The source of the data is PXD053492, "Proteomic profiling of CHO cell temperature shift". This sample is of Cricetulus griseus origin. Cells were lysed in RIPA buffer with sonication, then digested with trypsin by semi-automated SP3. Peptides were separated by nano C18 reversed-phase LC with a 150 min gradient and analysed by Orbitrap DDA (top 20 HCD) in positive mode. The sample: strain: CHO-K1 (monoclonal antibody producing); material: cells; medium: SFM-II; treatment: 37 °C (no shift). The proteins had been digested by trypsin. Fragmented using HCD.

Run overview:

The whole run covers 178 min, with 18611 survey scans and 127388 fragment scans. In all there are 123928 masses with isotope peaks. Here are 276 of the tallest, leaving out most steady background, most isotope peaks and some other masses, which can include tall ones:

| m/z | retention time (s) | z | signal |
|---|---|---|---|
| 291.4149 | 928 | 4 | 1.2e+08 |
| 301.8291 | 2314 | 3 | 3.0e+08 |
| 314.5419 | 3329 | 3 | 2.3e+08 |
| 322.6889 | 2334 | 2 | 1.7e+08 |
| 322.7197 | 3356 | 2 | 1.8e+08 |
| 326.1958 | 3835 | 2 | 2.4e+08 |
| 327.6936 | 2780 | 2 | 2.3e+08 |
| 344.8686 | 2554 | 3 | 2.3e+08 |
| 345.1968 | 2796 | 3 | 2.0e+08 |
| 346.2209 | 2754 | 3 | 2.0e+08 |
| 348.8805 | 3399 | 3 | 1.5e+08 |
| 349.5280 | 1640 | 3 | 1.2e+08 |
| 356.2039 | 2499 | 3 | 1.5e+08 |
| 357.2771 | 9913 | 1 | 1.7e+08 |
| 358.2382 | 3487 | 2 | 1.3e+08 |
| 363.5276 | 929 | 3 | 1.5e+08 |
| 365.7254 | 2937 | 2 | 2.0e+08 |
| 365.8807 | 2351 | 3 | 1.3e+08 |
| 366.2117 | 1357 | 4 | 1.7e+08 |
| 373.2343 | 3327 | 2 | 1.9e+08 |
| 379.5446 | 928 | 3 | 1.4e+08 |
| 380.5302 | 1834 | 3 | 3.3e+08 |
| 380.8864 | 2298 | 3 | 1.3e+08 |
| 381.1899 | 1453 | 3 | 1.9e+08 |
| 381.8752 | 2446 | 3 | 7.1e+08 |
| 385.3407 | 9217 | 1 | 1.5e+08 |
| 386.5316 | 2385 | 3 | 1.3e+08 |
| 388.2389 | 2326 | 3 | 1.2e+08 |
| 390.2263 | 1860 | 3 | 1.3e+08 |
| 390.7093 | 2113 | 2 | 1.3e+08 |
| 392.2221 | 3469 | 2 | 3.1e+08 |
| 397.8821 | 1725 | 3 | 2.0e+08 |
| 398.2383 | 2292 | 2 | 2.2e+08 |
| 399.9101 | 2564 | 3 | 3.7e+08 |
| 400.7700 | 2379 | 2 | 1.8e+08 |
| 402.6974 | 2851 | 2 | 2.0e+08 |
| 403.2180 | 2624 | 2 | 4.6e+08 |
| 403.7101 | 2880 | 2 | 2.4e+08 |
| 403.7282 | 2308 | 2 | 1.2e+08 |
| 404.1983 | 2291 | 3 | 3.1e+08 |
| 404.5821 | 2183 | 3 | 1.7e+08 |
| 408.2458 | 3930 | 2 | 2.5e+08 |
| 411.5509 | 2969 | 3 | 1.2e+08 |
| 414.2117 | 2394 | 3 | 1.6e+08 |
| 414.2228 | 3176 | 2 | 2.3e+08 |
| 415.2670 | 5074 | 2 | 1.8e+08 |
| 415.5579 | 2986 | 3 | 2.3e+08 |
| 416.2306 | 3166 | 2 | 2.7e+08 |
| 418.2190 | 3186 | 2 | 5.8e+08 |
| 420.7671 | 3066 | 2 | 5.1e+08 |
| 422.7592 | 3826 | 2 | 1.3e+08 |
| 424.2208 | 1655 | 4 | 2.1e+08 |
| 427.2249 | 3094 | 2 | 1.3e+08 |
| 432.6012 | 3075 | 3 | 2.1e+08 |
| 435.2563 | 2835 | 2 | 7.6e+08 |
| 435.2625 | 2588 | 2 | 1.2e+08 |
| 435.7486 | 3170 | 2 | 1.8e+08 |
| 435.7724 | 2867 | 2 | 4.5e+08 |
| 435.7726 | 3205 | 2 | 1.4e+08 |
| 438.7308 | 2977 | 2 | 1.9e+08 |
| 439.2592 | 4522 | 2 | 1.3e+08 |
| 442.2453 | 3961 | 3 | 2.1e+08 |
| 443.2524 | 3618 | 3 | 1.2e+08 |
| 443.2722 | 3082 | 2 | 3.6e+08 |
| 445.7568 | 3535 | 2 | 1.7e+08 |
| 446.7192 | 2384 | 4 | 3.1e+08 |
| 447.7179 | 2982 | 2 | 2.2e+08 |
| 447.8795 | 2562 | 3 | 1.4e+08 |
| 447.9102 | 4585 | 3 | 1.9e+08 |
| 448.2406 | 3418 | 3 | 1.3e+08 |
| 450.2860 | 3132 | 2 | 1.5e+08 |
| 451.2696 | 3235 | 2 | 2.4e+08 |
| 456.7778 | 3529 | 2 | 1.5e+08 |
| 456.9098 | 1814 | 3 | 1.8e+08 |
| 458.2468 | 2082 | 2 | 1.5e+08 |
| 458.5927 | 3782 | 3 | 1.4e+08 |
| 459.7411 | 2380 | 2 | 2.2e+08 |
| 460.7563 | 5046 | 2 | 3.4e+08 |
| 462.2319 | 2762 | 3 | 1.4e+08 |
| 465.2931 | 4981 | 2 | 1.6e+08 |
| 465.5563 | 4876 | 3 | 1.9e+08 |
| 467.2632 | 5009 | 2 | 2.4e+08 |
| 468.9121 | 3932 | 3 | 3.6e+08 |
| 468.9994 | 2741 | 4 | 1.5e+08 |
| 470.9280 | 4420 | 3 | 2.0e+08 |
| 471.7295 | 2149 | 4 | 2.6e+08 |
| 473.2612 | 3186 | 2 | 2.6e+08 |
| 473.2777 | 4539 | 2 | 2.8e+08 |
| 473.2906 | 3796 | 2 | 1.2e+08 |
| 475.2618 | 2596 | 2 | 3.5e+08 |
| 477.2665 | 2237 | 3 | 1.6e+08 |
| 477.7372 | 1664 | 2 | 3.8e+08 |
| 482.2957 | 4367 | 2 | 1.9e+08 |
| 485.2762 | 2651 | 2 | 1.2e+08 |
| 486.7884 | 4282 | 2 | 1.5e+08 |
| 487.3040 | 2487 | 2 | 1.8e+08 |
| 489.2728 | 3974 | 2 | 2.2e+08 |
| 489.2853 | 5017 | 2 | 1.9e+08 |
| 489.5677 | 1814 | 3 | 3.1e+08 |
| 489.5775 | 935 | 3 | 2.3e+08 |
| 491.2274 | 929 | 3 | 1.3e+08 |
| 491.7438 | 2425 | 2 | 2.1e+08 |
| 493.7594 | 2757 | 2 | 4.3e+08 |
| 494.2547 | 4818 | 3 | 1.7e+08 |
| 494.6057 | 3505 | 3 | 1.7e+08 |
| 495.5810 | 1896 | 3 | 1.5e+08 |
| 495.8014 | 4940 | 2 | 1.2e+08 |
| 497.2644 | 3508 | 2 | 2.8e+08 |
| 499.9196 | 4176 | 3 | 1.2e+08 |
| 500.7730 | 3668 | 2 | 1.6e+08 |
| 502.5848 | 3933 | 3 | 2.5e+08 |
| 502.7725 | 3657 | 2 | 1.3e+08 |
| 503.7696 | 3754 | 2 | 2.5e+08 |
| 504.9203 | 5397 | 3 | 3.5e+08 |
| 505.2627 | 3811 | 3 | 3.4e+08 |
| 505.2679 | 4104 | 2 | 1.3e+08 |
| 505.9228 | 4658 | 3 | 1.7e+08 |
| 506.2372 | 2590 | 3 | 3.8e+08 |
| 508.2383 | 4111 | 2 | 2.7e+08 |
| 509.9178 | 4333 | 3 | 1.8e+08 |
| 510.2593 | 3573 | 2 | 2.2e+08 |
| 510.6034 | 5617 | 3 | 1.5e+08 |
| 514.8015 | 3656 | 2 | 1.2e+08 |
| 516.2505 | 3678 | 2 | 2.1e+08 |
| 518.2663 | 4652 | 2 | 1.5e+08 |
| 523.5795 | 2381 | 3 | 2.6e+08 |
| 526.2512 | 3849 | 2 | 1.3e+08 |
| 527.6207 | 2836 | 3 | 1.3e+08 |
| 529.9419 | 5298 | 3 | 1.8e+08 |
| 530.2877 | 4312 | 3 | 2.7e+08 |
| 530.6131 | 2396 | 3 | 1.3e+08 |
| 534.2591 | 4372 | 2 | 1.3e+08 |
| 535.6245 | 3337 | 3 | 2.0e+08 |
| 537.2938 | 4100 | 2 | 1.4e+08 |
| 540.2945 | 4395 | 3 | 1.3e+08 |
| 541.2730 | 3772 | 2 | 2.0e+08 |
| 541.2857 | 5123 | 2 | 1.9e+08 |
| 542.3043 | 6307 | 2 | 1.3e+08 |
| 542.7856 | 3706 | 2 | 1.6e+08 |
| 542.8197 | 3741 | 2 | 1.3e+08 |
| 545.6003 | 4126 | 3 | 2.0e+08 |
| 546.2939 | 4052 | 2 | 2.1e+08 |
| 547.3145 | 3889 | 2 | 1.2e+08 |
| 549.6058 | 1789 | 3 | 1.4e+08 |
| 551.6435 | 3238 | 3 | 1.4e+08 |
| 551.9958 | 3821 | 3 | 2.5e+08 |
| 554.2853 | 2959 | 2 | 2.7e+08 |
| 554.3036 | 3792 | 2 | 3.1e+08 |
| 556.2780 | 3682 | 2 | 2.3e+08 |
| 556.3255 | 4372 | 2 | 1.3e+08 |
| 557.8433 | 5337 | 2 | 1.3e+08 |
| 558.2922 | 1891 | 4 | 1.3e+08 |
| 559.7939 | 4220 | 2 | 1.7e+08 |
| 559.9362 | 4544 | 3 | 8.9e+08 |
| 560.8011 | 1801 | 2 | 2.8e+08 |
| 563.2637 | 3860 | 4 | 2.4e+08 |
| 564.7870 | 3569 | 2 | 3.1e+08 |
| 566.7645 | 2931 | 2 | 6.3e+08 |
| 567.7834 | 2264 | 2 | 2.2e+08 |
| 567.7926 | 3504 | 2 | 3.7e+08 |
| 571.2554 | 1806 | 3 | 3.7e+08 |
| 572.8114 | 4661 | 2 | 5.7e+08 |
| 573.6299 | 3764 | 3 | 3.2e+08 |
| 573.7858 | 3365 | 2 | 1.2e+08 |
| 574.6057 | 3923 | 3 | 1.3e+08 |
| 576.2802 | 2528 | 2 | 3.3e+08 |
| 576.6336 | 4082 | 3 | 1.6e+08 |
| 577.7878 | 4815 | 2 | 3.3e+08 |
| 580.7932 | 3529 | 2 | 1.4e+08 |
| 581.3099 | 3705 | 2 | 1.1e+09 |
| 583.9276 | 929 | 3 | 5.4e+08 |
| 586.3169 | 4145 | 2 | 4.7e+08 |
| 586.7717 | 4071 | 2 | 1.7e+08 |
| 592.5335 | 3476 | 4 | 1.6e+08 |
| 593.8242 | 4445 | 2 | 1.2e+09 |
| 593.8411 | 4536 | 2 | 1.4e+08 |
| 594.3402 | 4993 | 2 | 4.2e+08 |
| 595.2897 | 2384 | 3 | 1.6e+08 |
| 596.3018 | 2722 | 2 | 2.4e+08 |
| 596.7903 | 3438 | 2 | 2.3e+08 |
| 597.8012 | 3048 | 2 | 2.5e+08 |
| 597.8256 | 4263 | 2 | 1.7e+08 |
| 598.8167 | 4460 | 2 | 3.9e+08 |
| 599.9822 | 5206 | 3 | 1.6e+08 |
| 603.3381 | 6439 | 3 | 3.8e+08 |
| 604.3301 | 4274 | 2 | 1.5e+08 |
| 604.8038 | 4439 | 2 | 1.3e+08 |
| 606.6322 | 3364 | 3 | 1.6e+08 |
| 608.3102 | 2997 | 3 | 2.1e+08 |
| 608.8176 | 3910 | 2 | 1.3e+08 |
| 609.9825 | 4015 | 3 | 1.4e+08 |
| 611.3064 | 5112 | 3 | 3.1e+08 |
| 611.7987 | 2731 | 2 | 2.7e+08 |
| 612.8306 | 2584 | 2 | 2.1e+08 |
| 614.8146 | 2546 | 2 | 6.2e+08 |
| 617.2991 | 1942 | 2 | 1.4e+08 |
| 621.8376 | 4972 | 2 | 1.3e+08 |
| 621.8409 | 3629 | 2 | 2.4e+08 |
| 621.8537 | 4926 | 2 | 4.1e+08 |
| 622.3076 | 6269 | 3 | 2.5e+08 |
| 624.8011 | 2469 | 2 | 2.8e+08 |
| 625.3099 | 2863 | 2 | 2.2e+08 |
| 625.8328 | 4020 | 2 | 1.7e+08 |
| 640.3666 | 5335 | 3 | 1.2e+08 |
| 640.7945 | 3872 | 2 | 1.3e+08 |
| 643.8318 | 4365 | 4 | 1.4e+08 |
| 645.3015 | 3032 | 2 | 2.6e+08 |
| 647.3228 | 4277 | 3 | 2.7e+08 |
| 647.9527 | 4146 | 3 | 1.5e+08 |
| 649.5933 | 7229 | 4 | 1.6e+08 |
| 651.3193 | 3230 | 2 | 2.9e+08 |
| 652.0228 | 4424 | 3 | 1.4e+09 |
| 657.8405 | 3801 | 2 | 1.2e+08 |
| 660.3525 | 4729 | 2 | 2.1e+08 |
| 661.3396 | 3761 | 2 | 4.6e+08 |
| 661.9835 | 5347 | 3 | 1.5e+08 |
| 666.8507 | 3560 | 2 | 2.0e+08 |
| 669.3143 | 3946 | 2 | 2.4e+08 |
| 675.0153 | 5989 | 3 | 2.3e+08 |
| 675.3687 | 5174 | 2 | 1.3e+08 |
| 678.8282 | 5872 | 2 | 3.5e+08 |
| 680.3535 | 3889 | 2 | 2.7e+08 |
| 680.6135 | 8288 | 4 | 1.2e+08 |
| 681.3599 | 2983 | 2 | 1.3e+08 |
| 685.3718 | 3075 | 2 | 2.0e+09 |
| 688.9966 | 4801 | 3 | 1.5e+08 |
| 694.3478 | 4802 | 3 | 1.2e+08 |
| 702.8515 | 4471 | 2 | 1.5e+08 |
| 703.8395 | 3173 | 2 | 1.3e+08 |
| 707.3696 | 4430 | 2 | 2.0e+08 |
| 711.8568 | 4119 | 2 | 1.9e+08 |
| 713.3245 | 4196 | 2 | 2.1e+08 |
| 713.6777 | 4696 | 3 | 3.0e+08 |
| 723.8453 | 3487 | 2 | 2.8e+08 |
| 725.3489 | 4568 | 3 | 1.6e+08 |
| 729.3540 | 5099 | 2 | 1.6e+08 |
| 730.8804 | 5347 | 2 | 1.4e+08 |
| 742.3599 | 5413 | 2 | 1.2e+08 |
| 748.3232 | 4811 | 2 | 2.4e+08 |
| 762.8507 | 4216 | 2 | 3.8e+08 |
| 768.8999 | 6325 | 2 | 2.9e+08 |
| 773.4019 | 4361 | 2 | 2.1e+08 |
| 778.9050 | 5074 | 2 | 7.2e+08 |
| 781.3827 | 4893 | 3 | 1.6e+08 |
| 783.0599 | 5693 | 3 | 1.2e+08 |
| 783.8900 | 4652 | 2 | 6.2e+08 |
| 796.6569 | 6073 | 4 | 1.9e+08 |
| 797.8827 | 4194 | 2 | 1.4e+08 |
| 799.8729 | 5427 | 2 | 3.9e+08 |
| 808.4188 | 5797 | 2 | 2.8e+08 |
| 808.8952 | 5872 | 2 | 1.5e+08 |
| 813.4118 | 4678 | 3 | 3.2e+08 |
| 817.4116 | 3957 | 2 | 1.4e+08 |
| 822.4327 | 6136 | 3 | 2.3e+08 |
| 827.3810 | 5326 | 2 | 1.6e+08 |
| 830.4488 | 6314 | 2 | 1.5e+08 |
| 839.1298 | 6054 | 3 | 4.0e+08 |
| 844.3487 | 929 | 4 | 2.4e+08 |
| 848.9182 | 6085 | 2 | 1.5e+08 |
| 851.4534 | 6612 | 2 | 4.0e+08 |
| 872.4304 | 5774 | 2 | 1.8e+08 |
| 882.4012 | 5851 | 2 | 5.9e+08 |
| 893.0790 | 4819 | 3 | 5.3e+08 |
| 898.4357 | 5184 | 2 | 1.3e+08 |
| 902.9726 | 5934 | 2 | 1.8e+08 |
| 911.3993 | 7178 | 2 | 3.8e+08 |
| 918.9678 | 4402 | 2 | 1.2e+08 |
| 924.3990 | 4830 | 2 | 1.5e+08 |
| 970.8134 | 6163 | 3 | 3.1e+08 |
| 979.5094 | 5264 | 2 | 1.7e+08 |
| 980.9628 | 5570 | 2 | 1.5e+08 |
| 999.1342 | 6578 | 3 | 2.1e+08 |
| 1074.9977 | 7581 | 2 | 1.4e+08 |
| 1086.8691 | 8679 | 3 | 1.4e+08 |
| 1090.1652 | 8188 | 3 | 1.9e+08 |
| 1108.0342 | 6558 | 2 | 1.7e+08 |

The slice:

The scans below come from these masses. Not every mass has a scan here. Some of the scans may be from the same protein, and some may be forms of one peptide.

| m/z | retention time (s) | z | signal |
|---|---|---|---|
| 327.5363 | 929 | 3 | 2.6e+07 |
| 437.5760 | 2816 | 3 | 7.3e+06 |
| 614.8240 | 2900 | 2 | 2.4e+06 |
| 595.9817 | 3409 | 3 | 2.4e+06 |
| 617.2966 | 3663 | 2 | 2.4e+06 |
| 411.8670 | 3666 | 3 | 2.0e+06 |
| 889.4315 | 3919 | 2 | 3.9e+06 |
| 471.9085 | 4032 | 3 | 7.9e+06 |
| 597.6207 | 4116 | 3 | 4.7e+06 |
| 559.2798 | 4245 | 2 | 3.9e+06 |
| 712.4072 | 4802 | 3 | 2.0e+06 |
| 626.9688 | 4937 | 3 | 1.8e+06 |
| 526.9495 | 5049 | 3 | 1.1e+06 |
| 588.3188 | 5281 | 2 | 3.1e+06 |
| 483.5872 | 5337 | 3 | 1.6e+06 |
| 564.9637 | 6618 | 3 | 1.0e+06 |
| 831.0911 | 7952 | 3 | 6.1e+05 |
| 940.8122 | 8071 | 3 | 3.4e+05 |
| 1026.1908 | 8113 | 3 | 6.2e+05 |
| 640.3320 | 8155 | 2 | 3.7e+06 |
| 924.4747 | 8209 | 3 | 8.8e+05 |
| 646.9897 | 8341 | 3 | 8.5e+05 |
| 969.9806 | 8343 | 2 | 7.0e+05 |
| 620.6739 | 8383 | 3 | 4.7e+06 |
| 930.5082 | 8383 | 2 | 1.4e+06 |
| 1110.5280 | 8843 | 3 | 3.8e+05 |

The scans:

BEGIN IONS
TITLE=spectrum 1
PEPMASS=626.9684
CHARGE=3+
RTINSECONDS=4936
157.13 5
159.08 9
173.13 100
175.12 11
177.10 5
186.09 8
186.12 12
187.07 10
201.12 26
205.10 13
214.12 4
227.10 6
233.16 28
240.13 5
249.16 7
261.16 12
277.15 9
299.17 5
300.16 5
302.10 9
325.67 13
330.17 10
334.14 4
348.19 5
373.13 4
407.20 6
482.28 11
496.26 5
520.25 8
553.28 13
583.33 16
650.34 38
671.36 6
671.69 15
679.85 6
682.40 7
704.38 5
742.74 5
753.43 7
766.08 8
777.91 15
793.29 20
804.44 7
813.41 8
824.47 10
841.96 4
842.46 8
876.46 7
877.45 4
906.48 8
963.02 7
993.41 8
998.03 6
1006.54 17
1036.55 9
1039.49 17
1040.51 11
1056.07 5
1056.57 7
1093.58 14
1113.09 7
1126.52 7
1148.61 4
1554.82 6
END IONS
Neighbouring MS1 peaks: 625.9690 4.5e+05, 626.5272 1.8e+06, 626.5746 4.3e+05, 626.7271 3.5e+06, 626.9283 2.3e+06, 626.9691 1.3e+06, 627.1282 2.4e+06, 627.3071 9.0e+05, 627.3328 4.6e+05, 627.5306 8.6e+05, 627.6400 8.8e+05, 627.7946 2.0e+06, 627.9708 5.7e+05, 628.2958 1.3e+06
Possible sequences:
1) FLTDLYSPEYPGPSHR	0.99
Annotated peaks:
y1 175.12
a2 233.16
b2 261.16
y6^2 325.67
y7^2 407.20
y4 496.26
y9^2 520.25
y5 553.28
y6 650.34
y7 813.41
y9 1039.49
y10 1126.52

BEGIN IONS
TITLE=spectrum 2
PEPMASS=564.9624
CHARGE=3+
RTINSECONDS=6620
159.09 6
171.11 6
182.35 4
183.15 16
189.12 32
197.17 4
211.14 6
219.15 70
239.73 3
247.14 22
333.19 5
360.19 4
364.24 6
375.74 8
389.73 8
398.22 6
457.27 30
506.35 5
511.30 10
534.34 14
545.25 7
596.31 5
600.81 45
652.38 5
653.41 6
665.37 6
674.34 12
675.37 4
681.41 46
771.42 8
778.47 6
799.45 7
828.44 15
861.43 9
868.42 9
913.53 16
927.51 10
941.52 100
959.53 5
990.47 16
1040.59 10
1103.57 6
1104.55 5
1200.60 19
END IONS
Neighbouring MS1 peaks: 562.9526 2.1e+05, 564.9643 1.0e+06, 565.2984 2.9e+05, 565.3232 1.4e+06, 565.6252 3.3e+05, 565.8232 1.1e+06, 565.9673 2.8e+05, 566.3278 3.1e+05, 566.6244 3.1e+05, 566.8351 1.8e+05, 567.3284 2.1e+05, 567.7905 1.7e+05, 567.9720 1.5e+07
Possible sequences:
1) FVVFPIEYHDIWK	0.99
Annotated peaks:
imm W 159.09
a2 219.15
b2 247.14
y2 333.19
y9^2 600.81
y10^2 674.34
y6 861.43
y7 990.47
y8 1103.57
y9 1200.60

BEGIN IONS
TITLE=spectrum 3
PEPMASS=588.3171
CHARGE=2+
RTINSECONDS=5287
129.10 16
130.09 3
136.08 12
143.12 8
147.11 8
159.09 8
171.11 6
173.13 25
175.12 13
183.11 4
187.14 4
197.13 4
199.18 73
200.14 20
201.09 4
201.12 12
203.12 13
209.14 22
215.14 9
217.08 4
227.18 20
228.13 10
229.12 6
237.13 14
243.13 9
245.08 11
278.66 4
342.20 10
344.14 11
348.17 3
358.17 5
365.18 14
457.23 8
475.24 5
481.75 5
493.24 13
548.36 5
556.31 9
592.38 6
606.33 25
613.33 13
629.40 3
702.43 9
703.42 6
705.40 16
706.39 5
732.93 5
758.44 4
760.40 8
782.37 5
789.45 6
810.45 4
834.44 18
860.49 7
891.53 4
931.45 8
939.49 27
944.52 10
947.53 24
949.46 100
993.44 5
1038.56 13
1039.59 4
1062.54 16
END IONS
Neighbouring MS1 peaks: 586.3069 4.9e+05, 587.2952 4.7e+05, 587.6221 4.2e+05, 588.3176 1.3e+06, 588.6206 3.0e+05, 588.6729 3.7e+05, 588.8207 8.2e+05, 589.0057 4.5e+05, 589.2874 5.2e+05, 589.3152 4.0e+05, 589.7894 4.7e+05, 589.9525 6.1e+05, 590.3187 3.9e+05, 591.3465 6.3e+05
Possible sequences:
1) LLDEVIQSMK	0.99
Annotated peaks:
y1-H2O 129.10
y1-NH3 130.09
y1 147.11
a2 199.18
int. LD-CO 201.12
int. DE-CO 217.08
b2 227.18
int. LD 229.12
int. DE 245.08
b3 342.20
int. DEV 344.14
y3 365.18
int. LDEV 457.23
y8^2 475.24
y4 493.24
y5 606.33
y7 834.44
y8-H2O 931.45
y8 949.46
y9 1062.54

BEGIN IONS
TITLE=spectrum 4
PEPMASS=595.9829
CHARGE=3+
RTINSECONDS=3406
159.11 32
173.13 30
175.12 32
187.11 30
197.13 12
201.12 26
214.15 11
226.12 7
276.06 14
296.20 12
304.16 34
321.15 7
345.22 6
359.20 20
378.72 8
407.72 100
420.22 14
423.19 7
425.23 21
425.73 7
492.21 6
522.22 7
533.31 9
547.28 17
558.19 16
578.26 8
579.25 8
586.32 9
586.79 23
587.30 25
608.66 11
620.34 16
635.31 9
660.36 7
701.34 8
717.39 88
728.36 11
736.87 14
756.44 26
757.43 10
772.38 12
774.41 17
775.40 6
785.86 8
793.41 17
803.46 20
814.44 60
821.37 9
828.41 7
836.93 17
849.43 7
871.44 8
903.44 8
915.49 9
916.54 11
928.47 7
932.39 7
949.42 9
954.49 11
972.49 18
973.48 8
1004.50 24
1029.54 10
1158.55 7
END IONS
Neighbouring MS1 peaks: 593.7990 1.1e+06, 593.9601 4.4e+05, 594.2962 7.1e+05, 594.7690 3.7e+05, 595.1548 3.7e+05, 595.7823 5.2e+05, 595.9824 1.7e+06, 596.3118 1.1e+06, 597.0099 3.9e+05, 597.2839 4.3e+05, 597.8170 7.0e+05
Possible sequences:
1) LSLADKENTPPSLSGTR	0.99
Annotated peaks:
a2 173.13
y1 175.12
b2 201.12
b3-H2O 296.20
y7^2 359.20
y8^2 407.72
y4 420.22
y5 533.31
y6 620.34
y7 717.39
y14-NH3^2 728.36
y14^2 736.87
y15^2 793.41
y8 814.44
y16-NH3^2 828.41
y16^2 836.93
y9 915.49
b9-H2O 954.49
b9 972.49
y10 1029.54

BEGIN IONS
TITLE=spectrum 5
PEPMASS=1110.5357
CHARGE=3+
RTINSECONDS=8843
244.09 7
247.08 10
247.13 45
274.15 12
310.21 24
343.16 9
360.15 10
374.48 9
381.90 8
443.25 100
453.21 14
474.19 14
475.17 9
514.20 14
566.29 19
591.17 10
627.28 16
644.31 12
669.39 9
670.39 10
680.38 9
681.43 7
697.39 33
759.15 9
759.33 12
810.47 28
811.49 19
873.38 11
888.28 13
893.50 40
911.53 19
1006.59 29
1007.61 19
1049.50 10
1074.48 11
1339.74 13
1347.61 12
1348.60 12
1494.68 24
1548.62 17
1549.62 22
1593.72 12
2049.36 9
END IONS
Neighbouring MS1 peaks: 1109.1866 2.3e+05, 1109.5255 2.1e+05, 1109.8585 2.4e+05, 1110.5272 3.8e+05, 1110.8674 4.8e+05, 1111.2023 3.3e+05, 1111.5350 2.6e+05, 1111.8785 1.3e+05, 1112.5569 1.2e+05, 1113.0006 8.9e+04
Possible sequences:
1) EGGVQLLLTIVDTPGFGDAVDNSNC[Carbamidomethyl]WQPVID	0.90
Annotated peaks:
b3 244.09
y2 247.13
int. PVI 310.21
b4 343.16
y4 443.25
b5-H2O 453.21
int. PGFGD 474.19
int. C[Carbamidomethyl]WQ 475.17
b6-H2O 566.29
b7 697.39
b8 810.47
b9-H2O 893.50
b9 911.53
b10-H2O 1006.59
b13 1339.74

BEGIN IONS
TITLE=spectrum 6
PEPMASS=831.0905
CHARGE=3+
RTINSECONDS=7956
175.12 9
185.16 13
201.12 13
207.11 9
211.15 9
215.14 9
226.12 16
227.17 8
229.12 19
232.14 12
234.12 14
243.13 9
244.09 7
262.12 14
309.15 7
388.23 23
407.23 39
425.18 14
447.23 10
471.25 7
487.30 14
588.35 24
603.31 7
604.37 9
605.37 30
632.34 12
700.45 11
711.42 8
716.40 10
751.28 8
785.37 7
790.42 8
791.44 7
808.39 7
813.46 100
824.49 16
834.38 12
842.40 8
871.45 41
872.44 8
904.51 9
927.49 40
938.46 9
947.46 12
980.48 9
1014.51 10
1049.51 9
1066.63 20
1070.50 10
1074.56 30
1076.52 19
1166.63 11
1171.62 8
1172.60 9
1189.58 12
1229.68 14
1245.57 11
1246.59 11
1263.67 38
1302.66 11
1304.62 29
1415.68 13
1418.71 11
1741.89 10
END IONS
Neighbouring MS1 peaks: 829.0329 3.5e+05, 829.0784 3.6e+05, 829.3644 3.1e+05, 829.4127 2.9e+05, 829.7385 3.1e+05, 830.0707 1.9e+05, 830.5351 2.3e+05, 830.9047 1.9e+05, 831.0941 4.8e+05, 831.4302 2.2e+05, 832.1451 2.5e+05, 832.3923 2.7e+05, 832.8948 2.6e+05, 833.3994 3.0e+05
Possible sequences:
1) AYGPPSNFLEIDIFNPQTVGVGR	0.99
Annotated peaks:
y1 175.12
int. TV 201.12
a2 207.11
int. LE-CO 215.14
int. PQ 226.12
int. ID 229.12
y2 232.14
int. NF-CO 234.12
int. LE 243.13
int. NF 262.12
y4 388.23
y8^2 407.23
y5 487.30
y6 588.35
y7 716.40
y8 813.46
b8 834.38
y9 927.49
b9 947.46
y10 1074.56
b10 1076.52
b11 1189.58
y12 1302.66
b12 1304.62

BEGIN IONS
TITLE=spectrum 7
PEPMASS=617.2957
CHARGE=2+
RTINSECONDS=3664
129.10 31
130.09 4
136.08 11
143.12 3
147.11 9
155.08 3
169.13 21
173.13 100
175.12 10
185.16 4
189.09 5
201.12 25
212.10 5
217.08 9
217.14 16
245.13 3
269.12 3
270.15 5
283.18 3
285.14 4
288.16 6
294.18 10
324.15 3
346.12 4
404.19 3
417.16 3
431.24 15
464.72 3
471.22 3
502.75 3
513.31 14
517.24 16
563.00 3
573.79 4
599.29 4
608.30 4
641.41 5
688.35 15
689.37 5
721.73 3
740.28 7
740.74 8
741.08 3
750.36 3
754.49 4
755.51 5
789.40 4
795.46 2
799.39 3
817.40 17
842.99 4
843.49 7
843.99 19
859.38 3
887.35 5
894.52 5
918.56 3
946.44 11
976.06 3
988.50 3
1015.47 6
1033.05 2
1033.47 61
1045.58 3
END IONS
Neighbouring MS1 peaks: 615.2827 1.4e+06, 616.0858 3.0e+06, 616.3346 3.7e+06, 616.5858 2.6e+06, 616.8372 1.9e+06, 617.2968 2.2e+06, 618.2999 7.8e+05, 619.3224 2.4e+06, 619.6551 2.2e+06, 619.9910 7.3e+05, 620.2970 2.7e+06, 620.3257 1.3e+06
Possible sequences:
1) SLSEEAWHFK	0.99
Annotated peaks:
y1-H2O 129.10
y1-NH3 130.09
y1 147.11
a2 173.13
int. SE-CO 189.09
b2 201.12
int. SE 217.08
b3-H2O 270.15
int. HF 285.14
b3 288.16
y2 294.18
int. WH 324.15
int. SEE 346.12
int. SEEA 417.16
y3 431.24
y7-H2O^2 464.72
y8^2 517.24
y9^2 573.79
p-H2O^2 608.30
y5 688.35
y6-H2O 799.39
y6 817.40
y7 946.44
y8-H2O 1015.47
y8 1033.47

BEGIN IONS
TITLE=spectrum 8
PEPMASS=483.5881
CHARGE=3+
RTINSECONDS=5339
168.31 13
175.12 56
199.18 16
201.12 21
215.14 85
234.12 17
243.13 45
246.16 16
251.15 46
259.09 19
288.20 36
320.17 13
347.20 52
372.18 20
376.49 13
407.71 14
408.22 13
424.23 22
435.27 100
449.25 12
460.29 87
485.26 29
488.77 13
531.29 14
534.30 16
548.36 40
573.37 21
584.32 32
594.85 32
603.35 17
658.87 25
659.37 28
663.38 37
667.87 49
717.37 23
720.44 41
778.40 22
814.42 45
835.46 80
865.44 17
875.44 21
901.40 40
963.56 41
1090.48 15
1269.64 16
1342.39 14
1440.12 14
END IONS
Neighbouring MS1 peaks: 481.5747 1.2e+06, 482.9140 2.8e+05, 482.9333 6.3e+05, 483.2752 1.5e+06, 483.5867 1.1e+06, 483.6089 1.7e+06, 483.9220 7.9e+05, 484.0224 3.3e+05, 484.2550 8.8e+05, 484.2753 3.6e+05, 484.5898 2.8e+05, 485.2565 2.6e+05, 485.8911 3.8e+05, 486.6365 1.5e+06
Possible sequences:
1) LHSFVSDDLFLR	0.99
Annotated peaks:
y1 175.12
b4-H2O^2 234.12
b2 251.15
y2 288.20
b3-H2O 320.17
y3 435.27
b4 485.26
y4 548.36
b5 584.32
y5 663.38
y6 778.40
y7 865.44
b8 901.40
Probable second peptide in the scan: IEEIKDFLLTAR [z=3] - b2 243.13, y2 246.16, y3 347.20, b3 372.18, y4 460.29, y5 573.37, y6 720.44, y7 835.46, y8 963.56

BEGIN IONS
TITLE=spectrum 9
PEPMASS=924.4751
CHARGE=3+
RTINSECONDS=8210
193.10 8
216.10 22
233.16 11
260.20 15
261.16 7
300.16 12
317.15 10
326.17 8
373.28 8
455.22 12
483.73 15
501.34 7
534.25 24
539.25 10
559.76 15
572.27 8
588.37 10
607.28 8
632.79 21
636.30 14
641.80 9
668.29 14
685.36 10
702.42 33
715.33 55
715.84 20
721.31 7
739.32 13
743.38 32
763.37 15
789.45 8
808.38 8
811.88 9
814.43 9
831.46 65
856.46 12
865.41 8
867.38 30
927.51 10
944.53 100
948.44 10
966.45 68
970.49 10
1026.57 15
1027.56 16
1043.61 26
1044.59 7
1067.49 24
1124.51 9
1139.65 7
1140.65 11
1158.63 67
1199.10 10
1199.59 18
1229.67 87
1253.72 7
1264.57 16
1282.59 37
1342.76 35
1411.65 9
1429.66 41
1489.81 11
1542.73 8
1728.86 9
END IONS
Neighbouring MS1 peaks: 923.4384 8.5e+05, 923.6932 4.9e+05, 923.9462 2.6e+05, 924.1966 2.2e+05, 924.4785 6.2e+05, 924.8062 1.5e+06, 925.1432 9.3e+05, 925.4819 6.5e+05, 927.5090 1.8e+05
Possible sequences:
1) TGPPGEEAQVTSQFIADVLENSQIIK	0.99
Annotated peaks:
int. SQ 216.10
int. FI-CO 233.16
y2 260.20
int. FI 261.16
int. IAD 300.16
int. TSQ 317.15
y3 373.28
y4 501.34
b6 539.25
y5 588.37
b7 668.29
y6 702.42
b8-H2O 721.31
b8 739.32
y7-NH3 814.43
y7 831.46
b9 867.38
y8-NH3 927.51
y8 944.53
b10-H2O 948.44
b10 966.45
y9-NH3 1026.57
y9 1043.61
b11 1067.49
y10 1158.63
y11 1229.67
b13-H2O 1264.57
b13 1282.59
y12 1342.76
b14-H2O 1411.65
b14 1429.66
y13 1489.81
b15 1542.73

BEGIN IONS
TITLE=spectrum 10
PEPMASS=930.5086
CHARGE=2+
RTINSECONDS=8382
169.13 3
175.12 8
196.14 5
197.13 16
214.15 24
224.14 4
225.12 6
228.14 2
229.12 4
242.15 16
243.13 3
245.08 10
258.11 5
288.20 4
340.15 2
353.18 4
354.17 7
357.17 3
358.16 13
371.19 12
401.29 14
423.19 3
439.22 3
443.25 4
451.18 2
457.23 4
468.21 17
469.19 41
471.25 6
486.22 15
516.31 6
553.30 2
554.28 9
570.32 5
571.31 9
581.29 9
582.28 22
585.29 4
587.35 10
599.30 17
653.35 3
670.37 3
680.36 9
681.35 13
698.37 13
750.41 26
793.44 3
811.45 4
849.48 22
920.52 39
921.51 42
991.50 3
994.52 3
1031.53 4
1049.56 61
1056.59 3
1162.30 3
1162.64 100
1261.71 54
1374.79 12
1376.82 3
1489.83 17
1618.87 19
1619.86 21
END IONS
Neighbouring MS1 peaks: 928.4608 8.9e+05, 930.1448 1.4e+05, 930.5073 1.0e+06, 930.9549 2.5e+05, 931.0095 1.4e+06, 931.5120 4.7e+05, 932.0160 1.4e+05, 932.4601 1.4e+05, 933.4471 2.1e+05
Possible sequences:
1) QLEDLVIEAVYADILR	0.99
Annotated peaks:
y1 175.12
a2 214.15
b2-H2O 224.14
b2-NH3 225.12
int. DL 229.12
b2 242.15
int. LE 243.13
int. ED 245.08
y2 288.20
int. LED-H2O 340.15
b3-H2O 353.18
b3-NH3 354.17
int. LED 358.16
b3 371.19
y3 401.29
int. EDLV 457.23
b4-H2O 468.21
b4-NH3 469.19
int. LEDL 471.25
b4 486.22
y4 516.31
y5-NH3 570.32
a5 571.31
b5-H2O 581.29
b5-NH3 582.28
y5 587.35
b5 599.30
b6-H2O 680.36
b6-NH3 681.35
b6 698.37
y6 750.41
b7-H2O 793.44
b7 811.45
y7 849.48
y8 920.52
p-H2O^2 921.51
b9-NH3 994.52
y9 1049.56
y10 1162.64
y11 1261.71
y12 1374.79
y13 1489.83
y14 1618.87
y14 M+1 1619.86

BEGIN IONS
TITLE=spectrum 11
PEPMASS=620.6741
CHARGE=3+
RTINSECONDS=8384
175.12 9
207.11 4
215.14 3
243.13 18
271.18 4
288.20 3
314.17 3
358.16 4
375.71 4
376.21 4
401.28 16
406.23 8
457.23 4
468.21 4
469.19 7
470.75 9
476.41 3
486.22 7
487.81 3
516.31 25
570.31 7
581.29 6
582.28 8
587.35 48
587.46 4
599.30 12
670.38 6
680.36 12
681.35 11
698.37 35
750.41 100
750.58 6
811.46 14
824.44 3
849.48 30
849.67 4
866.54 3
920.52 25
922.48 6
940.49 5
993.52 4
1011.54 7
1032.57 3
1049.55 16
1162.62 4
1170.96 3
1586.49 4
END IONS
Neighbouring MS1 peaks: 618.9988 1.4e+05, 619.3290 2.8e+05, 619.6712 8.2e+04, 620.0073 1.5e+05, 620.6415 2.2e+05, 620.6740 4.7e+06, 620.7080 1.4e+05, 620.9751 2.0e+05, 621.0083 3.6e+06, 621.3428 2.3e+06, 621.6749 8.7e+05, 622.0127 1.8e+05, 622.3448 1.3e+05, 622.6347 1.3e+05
Same neutral mass as scan 10, at another charge and at about the same time. Recurring here: scan 10's y2, y3, y4, y5, y6, y7, y8 and y9.
Possible sequences:
1) QLEDLVIEAVYADILR	0.99
Annotated peaks:
y1 175.12
int. LE-CO 215.14
int. LE 243.13
y2-NH3 271.18
y2 288.20
int. IEA 314.17
int. LED 358.16
y6^2 375.71
y3 401.28
int. EDLV 457.23
b4-H2O 468.21
b4-NH3 469.19
b4 486.22
y4 516.31
y5-NH3 570.31
b5-H2O 581.29
b5-NH3 582.28
y5 587.35
b5 599.30
a6 670.38
b6-H2O 680.36
b6-NH3 681.35
b6 698.37
y6 750.41
b7 811.46
y7 849.48
y8 920.52
b8-H2O 922.48
b8 940.49
b9-H2O 993.52
b9 1011.54
y9 1049.55

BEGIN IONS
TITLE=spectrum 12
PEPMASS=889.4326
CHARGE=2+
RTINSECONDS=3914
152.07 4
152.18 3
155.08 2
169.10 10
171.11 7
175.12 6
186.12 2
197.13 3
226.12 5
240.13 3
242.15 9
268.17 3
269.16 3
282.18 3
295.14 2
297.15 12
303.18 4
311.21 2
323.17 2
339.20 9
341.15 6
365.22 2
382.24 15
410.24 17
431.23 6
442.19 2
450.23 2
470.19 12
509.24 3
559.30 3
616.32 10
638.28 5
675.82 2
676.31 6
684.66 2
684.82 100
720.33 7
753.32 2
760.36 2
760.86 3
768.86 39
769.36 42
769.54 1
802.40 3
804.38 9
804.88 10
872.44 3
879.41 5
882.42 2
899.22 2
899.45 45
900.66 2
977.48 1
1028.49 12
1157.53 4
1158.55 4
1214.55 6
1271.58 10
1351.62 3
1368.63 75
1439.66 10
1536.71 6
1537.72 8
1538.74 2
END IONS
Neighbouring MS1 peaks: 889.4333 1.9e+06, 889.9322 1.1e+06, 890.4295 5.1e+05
Possible sequences:
1) LGAPAPGGEEPWGQQQR	0.99
Annotated peaks:
int. PG 155.08
int. AP 169.10
b2 171.11
y1 175.12
int. GAP 226.12
int. APA 240.13
b3 242.15
int. GAPA 297.15
y2 303.18
a4 311.21
int. PAPG 323.17
b4 339.20
int. PGGE 341.15
a5 382.24
b5 410.24
y3 431.23
int. PGGEE 470.19
int. PAPGGE 509.24
y4 559.30
y5 616.32
y12-H2O^2 675.82
y12-NH3^2 676.31
y12^2 684.82
y13^2 720.33
y14^2 768.86
y14^2 M+1 769.36
y6 802.40
y15^2 804.38
y15^2 M+1 804.88
b10 879.41
y7-NH3 882.42
y7 899.45
y8 1028.49
y9 1157.53
y10 1214.55
y11 1271.58
y12 1368.63
y13 1439.66
y14 1536.71
y14 M+1 1537.72

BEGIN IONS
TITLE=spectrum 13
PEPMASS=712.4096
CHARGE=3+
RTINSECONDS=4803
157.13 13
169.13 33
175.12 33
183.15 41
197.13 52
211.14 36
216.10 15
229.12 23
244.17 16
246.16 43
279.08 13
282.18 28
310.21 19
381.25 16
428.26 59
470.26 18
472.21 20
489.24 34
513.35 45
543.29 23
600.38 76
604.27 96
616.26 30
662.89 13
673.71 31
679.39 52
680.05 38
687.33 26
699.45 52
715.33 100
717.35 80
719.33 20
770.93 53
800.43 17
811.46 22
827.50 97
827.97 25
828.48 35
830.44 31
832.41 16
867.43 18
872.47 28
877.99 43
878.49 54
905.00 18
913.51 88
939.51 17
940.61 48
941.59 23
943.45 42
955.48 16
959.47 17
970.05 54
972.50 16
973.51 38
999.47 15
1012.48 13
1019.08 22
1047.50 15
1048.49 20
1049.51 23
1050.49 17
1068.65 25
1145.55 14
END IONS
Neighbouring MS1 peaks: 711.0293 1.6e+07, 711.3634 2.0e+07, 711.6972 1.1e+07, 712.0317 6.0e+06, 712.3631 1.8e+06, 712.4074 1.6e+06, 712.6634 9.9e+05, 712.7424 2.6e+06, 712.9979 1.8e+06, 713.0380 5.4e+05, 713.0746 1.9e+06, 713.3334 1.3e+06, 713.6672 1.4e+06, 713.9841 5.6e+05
Possible sequences:
1) VPLATITDQQQLQVSPLKR	0.99
Annotated peaks:
a2 169.13
y1 175.12
b2 197.13
int. PLA 282.18
b3 310.21
b4 381.25
y4 513.35
y5 600.38
y11^2 662.89
y18^3 679.39
y6 699.45
y13^2 770.93
b8 811.46
y7 827.50
y15^2 877.99
y15^2 M+1 878.49
y16-NH3^2 905.00
y16^2 913.51
b9 939.51
y17^2 970.05
y9 1068.65

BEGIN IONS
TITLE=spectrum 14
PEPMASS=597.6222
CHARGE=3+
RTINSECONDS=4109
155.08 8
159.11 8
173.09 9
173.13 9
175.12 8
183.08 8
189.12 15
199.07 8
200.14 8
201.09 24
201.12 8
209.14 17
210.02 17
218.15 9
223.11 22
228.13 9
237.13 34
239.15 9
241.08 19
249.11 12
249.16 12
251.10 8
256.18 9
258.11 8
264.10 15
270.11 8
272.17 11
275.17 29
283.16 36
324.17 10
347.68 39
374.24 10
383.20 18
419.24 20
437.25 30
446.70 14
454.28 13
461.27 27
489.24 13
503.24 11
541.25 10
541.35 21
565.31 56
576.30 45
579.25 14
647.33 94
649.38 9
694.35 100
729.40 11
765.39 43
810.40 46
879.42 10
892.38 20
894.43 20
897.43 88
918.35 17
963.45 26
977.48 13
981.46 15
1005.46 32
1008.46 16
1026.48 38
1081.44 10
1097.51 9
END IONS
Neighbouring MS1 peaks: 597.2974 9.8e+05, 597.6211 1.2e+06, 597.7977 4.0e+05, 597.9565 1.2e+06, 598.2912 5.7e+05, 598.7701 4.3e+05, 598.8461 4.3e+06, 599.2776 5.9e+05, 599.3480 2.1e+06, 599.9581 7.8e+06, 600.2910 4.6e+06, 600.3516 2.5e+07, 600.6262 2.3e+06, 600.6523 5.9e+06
Possible sequences:
1) HVSIQEAESYADSVGAK	0.99
Annotated peaks:
int. EA-CO 173.09
int. EA-H2O 183.08
y2-H2O 200.14
int. EA 201.09
y2-NH3 201.12
a2 209.14
y2 218.15
int. SY-CO 223.11
int. VGA 228.13
b2 237.13
int. SY 251.10
int. QE 258.11
y3 275.17
b5^2 283.16
b3 324.17
b6^2 347.68
y4 374.24
b7^2 383.20
b4-H2O 419.24
b4 437.25
y5 461.27
b5 565.31
y6 576.30
y7 647.33
b6 694.35
b7 765.39
y8 810.40
y9-H2O 879.42
b8 894.43
y9 897.43
b9-H2O 963.45
b9 981.46
y10-H2O 1008.46
y10 1026.48
y11 1097.51

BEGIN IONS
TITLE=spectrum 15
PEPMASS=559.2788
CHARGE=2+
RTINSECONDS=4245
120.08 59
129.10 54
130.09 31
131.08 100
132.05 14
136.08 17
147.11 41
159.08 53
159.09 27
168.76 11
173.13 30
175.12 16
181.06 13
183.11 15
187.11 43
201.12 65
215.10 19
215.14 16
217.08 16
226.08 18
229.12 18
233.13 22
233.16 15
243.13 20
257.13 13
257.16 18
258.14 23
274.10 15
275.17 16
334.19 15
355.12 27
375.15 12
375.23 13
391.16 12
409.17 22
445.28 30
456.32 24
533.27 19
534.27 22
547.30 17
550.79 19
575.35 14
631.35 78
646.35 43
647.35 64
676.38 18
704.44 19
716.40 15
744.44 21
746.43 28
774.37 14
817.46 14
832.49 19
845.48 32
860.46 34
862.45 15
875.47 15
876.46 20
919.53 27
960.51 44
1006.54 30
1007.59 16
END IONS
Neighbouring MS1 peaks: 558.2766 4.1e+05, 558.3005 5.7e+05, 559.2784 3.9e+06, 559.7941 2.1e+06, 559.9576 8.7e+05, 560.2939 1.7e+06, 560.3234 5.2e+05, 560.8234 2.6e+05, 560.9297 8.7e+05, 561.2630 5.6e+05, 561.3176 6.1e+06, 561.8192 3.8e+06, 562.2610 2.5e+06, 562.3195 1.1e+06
Possible sequences: unidentified
Several fragments fit a peptide of similar m/z: SADTLWGIQK [z=2] - y1 147.11, b2 159.08, y2 275.17, b4 375.15, y4 445.28, y6 744.44, y7 845.48, y8 960.51

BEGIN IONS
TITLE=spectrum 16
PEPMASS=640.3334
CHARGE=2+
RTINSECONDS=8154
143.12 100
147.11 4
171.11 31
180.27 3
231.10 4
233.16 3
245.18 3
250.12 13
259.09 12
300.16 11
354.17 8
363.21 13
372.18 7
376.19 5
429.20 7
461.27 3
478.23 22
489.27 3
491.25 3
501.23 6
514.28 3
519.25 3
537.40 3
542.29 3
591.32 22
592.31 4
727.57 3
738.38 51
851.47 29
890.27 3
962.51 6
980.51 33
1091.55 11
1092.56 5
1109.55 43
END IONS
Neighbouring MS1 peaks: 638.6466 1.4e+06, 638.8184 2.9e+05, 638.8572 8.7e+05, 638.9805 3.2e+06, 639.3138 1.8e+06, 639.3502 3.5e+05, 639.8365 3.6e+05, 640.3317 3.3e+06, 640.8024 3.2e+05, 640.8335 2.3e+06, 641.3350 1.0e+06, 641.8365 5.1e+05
Possible sequences:
1) GIEELFLDLCK	0.99
Annotated peaks:
a2 143.12
y1 147.11
b2 171.11
int. EE-CO 231.10
y2 250.12
int. EE 259.09
b3 300.16
int. IEE-H2O 354.17
y3 363.21
int. IEE 372.18
int. FLD 376.19
b4 429.20
y4 478.23
int. LFLD 489.27
b5 542.29
y5 591.32
y6 738.38
y7 851.47
y8-H2O 962.51
y8 980.51
y9-H2O 1091.55
y9 1109.55

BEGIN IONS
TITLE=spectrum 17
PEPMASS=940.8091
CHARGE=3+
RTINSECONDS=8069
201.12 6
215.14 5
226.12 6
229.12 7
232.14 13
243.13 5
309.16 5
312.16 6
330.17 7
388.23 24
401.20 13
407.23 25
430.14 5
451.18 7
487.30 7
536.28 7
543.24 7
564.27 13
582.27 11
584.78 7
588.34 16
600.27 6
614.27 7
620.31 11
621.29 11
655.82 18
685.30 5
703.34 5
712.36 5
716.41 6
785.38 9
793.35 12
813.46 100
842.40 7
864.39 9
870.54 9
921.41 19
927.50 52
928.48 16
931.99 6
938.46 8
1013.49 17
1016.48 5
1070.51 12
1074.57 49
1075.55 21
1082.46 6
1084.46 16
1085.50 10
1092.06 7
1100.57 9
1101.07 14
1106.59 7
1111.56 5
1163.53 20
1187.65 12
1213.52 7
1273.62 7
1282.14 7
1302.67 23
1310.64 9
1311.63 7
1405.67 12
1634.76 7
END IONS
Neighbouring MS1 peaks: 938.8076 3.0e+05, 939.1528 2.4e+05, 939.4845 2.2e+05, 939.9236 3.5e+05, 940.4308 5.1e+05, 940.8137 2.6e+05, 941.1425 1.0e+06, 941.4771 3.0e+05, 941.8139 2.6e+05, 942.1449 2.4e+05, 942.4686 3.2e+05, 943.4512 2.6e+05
Compared with scan 6, the neutral mass is about 329.16 Da heavier. Shared peaks include that scan's y5, y6, y7, y8, y8^2, y9, y10 and y12. Shifted by that mass: scan 6's b8 to 1163.53 (b11 here), b10 to 1405.67 (b13 here).
Possible sequences:
1) LTDAYGPPSNFLEIDIFNPQTVGVGR	0.99
Annotated peaks:
int. TV 201.12
b2 215.14
int. PQ 226.12
int. ID 229.12
y2 232.14
int. LE 243.13
b3-H2O 312.16
b3 330.17
y4 388.23
b4 401.20
y8^2 407.23
y5 487.30
b5 564.27
y6 588.34
b6 621.29
y7 716.41
y8 813.46
y9 927.50
b10 1016.48
y10 1074.57
y20-NH3^2 1092.06
y20^2 1100.57
y20^2 M+1 1101.07
b11 1163.53
y11 1187.65
y12 1302.67
b13 1405.67

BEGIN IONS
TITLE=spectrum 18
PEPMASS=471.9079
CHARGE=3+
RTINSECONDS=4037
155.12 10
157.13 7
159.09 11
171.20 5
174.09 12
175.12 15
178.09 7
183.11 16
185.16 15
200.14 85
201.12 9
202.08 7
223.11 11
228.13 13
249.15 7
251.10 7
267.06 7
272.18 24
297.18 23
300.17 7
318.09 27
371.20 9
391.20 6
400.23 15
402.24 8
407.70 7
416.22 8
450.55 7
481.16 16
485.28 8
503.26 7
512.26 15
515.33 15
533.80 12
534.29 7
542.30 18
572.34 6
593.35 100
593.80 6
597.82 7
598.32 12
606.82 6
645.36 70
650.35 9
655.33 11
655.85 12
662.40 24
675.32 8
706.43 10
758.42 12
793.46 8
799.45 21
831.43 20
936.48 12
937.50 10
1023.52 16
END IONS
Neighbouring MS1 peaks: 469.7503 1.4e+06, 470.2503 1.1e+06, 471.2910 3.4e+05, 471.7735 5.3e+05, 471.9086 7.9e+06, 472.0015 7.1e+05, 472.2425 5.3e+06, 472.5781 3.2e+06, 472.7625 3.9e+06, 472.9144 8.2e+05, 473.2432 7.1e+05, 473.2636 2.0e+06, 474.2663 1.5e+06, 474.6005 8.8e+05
Possible sequences: no peptide assigned

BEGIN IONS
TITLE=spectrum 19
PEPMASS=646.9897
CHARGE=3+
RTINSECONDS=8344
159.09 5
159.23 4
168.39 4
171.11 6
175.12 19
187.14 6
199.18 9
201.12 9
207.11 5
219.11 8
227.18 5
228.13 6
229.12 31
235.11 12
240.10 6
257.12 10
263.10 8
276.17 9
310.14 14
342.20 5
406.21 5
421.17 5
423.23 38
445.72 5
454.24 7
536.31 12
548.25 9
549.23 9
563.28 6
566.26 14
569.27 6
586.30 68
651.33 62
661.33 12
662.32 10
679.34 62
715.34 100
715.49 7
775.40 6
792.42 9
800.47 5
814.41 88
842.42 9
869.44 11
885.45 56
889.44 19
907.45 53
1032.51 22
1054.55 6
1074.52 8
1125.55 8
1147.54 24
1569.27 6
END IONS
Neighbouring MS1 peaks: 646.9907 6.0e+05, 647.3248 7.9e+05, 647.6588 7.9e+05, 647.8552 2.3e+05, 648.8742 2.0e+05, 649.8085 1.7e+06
Possible sequences:
1) QQPPDLLDFAVEYFTR	0.99
Annotated peaks:
int. AV 171.11
y1 175.12
int. LL-CO 199.18
int. DL-CO 201.12
int. FA 219.11
int. LL 227.18
int. DL 229.12
int. DF-CO 235.11
b2-NH3 240.10
b2 257.12
int. DF 263.10
y2 276.17
int. PPD 310.14
int. DLL 342.20
y3-NH3 406.21
y3 423.23
int. PPDLL 536.31
b5-H2O 548.25
b5-NH3 549.23
b5 566.26
y4-NH3 569.27
y4 586.30
int. PPDLLD 651.33
b6-H2O 661.33
b6-NH3 662.32
b6 679.34
y5 715.34
b7-NH3 775.40
b7 792.42
y6 814.41
y7 885.45
b8-H2O 889.44
b8 907.45
y8 1032.51
b10 1125.55
y9 1147.54

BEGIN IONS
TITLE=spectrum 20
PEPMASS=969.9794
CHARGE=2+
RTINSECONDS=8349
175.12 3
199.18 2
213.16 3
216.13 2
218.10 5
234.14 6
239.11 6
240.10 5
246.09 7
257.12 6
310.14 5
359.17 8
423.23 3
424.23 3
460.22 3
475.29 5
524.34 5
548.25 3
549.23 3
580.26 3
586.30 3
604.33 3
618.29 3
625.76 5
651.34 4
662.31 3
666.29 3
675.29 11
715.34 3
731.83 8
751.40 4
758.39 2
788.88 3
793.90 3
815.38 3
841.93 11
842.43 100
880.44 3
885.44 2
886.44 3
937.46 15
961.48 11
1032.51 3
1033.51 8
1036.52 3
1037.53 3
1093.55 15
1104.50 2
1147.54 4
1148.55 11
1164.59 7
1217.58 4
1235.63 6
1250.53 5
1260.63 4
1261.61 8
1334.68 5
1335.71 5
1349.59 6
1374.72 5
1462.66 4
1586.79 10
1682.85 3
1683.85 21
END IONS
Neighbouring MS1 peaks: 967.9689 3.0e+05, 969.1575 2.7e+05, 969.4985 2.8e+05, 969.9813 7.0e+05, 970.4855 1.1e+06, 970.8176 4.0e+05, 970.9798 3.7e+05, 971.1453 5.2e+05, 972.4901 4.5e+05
Same neutral mass as scan 19, at another charge and at about the same time. The peaks in common include that scan's b2, y1, y3, y4, y5, y7, y8 and y9.
Possible sequences:
1) QQPPDLLDFAVEYFTR	0.99
Annotated peaks:
y1 175.12
b2-H2O 239.11
b2-NH3 240.10
b2 257.12
y3 423.23
b5-H2O 548.25
b5-NH3 549.23
y4 586.30
b6-NH3 662.31
y5 715.34
y14^2 841.93
y7 885.44
p-NH3^2 961.48
y8 1032.51
b9-H2O 1036.52
b9-H2O M+1 1037.53
y9 1147.54
y10 1260.63
y14 1682.85

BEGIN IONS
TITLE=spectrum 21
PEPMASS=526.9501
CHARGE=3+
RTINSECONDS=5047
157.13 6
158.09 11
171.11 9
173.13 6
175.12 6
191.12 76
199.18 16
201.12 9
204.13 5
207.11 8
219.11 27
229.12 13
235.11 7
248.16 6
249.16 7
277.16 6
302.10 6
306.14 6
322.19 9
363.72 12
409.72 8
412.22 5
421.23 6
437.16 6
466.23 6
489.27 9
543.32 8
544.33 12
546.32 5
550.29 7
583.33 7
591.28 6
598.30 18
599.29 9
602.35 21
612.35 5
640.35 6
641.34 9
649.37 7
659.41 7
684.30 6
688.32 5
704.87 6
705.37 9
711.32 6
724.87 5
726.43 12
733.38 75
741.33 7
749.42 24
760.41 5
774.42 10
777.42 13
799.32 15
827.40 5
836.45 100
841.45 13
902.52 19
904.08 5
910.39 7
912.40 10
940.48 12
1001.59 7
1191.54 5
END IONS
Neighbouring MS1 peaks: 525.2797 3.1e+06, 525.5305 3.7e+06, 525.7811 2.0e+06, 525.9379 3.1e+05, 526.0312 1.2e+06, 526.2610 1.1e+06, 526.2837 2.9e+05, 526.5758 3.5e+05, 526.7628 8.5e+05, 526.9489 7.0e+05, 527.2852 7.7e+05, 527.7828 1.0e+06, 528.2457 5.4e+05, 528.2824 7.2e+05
Possible sequences:
1) IGEDYVKDLGQLTK	0.99
Annotated peaks:
b2 171.11
y2 248.16
y5 546.32
y11^2 640.35
y6 659.41
y12^2 704.87
y12^2 M+1 705.37
y13-NH3^2 724.87
y13^2 733.38
y7 774.42
y8 902.52
y9 1001.59
Probable second peptide in the scan: AFSFLNEVK [z=2] - b2 219.11, b3 306.14, y4 489.27, y5 602.35, y6 749.42, y7 836.45

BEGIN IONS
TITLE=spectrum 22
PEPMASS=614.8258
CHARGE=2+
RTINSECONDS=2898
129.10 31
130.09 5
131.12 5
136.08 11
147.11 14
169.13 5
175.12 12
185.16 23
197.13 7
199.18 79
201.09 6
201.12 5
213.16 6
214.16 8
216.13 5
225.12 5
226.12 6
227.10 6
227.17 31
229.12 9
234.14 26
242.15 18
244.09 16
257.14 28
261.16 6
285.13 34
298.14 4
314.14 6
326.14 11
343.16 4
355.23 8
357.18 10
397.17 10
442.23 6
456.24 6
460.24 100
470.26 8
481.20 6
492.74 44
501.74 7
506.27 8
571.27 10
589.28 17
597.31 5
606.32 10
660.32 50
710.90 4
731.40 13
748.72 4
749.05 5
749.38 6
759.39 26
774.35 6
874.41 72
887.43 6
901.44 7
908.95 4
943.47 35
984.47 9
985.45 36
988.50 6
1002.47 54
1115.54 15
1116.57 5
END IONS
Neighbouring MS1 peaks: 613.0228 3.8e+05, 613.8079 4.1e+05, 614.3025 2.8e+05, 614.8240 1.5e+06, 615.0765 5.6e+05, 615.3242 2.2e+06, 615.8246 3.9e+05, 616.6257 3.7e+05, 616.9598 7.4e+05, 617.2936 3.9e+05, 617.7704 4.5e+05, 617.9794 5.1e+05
Possible sequences:
1) ILQDVAEPESK	0.99
Annotated peaks:
y1-H2O 129.10
y1-NH3 130.09
y1 147.11
a2 199.18
int. AE 201.09
int. LQ-CO 214.16
y2-H2O 216.13
int. EP 227.10
b2 227.17
y2 234.14
int. LQ 242.15
int. QD 244.09
int. AEP 298.14
int. PES 314.14
int. QDV 343.16
b3 355.23
int. LQD 357.18
y4-H2O 442.23
int. LQDV 456.24
y4 460.24
b4 470.26
y9-H2O^2 492.74
y9^2 501.74
y5-H2O 571.27
y5 589.28
p-NH3^2 606.32
y6 660.32
y7 759.39
y8 874.41
y9-H2O 984.47
y9-NH3 985.45
y9 1002.47

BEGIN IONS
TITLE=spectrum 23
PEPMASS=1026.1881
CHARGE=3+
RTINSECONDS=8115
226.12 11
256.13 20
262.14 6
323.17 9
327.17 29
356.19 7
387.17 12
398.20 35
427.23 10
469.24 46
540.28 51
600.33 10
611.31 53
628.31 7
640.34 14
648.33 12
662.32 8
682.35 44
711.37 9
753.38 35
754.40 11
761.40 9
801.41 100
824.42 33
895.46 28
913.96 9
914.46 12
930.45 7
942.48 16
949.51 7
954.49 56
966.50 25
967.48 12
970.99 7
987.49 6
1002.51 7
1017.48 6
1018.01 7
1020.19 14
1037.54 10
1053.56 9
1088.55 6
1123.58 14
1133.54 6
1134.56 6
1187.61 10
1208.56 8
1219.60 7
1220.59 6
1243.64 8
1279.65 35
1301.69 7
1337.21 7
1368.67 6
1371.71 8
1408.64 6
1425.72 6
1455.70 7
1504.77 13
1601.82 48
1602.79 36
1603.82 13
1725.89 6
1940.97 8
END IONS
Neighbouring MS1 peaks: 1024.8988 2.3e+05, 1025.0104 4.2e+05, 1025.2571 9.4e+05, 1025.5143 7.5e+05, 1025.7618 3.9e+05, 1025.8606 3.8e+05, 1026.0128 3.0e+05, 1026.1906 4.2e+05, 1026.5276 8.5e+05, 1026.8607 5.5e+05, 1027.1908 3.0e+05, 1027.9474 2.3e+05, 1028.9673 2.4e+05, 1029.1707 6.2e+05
Possible sequences:
1) [Acetyl]-AAAAAAAAAAAAAAVGGPQPPQPEVPEQGPALDK	0.99
Annotated peaks:
int. PQ 226.12
b3 256.13
y2 262.14
int. PQP 323.17
b4 327.17
y7-NH3^2 356.19
b5 398.20
b6 469.24
b7 540.28
y6 600.33
b8 611.31
int. PPQPEV 648.33
b9 682.35
y7-NH3 711.37
b10 753.38
y15^2 801.41
b11 824.42
b12 895.46
y17^2 913.96
y17^2 M+1 914.46
y18^2 942.48
y9 954.49
b13 966.50
y19^2 970.99
p-H2O^3 1020.19
b14 1037.54
y10 1053.56
y12 1279.65
y14 1504.77
y15 1601.82
y19 1940.97

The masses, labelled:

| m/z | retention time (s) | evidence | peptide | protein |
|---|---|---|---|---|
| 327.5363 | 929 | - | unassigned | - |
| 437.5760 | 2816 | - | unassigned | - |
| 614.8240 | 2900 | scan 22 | ILQDVAEPESK | Rrm2 |
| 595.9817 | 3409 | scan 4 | LSLADKENTPPSLSGTR | Rrm2 |
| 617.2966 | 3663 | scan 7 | SLSEEAWHFK | Ncam1 |
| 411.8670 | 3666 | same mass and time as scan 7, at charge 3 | SLSEEAWHFK | Ncam1 |
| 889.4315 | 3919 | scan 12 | LGAPAPGGEEPWGQQQR | Hexim1 |
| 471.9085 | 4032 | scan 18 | unassigned | - |
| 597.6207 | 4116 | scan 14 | HVSIQEAESYADSVGAK | Ras-related protein Rab-21 (A0A8C2QNV7) |
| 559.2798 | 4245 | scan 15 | unassigned | - |
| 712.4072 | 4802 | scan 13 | VPLATITDQQQLQVSPLKR | Rrm2 |
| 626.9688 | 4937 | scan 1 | FLTDLYSPEYPGPSHR | Septin7 |
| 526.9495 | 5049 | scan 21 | IGEDYVKDLGQLTK | Pygl |
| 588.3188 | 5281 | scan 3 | LLDEVIQSMK | Exosc8 |
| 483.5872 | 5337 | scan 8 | LHSFVSDDLFLR | Pygl |
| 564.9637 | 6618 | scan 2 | FVVFPIEYHDIWK | Rrm2 |
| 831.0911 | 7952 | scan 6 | AYGPPSNFLEIDIFNPQTVGVGR | Snx12 |
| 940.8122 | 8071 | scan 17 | LTDAYGPPSNFLEIDIFNPQTVGVGR | Snx12 |
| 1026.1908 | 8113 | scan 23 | [Acetyl]-AAAAAAAAAAAAAAVGGPQPPQPEVPEQGPALDK | E3 ubiquitin-protein ligase (A0A8C2M4M7) |
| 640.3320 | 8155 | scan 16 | GIEELFLDLCK | Ras-related protein Rab-21 (A0A8C2QNV7) |
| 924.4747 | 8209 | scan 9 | TGPPGEEAQVTSQFIADVLENSQIIK | Exosc8 |
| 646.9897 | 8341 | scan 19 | QQPPDLLDFAVEYFTR | Prkar2a |
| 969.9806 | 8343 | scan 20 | QQPPDLLDFAVEYFTR | Prkar2a |
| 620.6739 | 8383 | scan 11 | QLEDLVIEAVYADILR | Cops7a |
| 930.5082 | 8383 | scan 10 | QLEDLVIEAVYADILR | Cops7a |
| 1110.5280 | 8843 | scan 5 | EGGVQLLLTIVDTPGFGDAVDNSNC[Carbamidomethyl]WQPVID | Septin7 |

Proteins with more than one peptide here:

- Scans 1 and 5: 2 peptides of Septin (Septin7, A0A8C2LK12). These scans cover residues 71-86 and 102-132 of its 437 residues.
- Scans 2, 4, 13 and 22: 4 peptides of Ribonucleoside-diphosphate reductase subunit M2 (Rrm2, G3I2K8). These scans cover residues 6-41, 51-61 and 81-93 of its 390 residues.
- Scans 3 and 9: 2 peptides of Exosome complex component RRP43 (Exosc8, A0A9J7F922). These scans cover residues 99-124 and 269-278 of its 280 residues.
- Scans 6 and 17: 2 peptides of Sorting nexin-12 isoform X1 (Snx12, A0A9J7GIA3). These scans cover residues 19-44 of its 196 residues.
- Scans 8 and 21: 2 peptides of Alpha-1,4 glucan phosphorylase (Pygl, A0A9J7GYB8). These scans cover residues 508-533 of its 848 residues.
- Scans 14 and 16: 2 peptides of Ras-related protein Rab-21 (A0A8C2QNV7). These scans cover residues 139-155 and 166-176 of its 223 residues.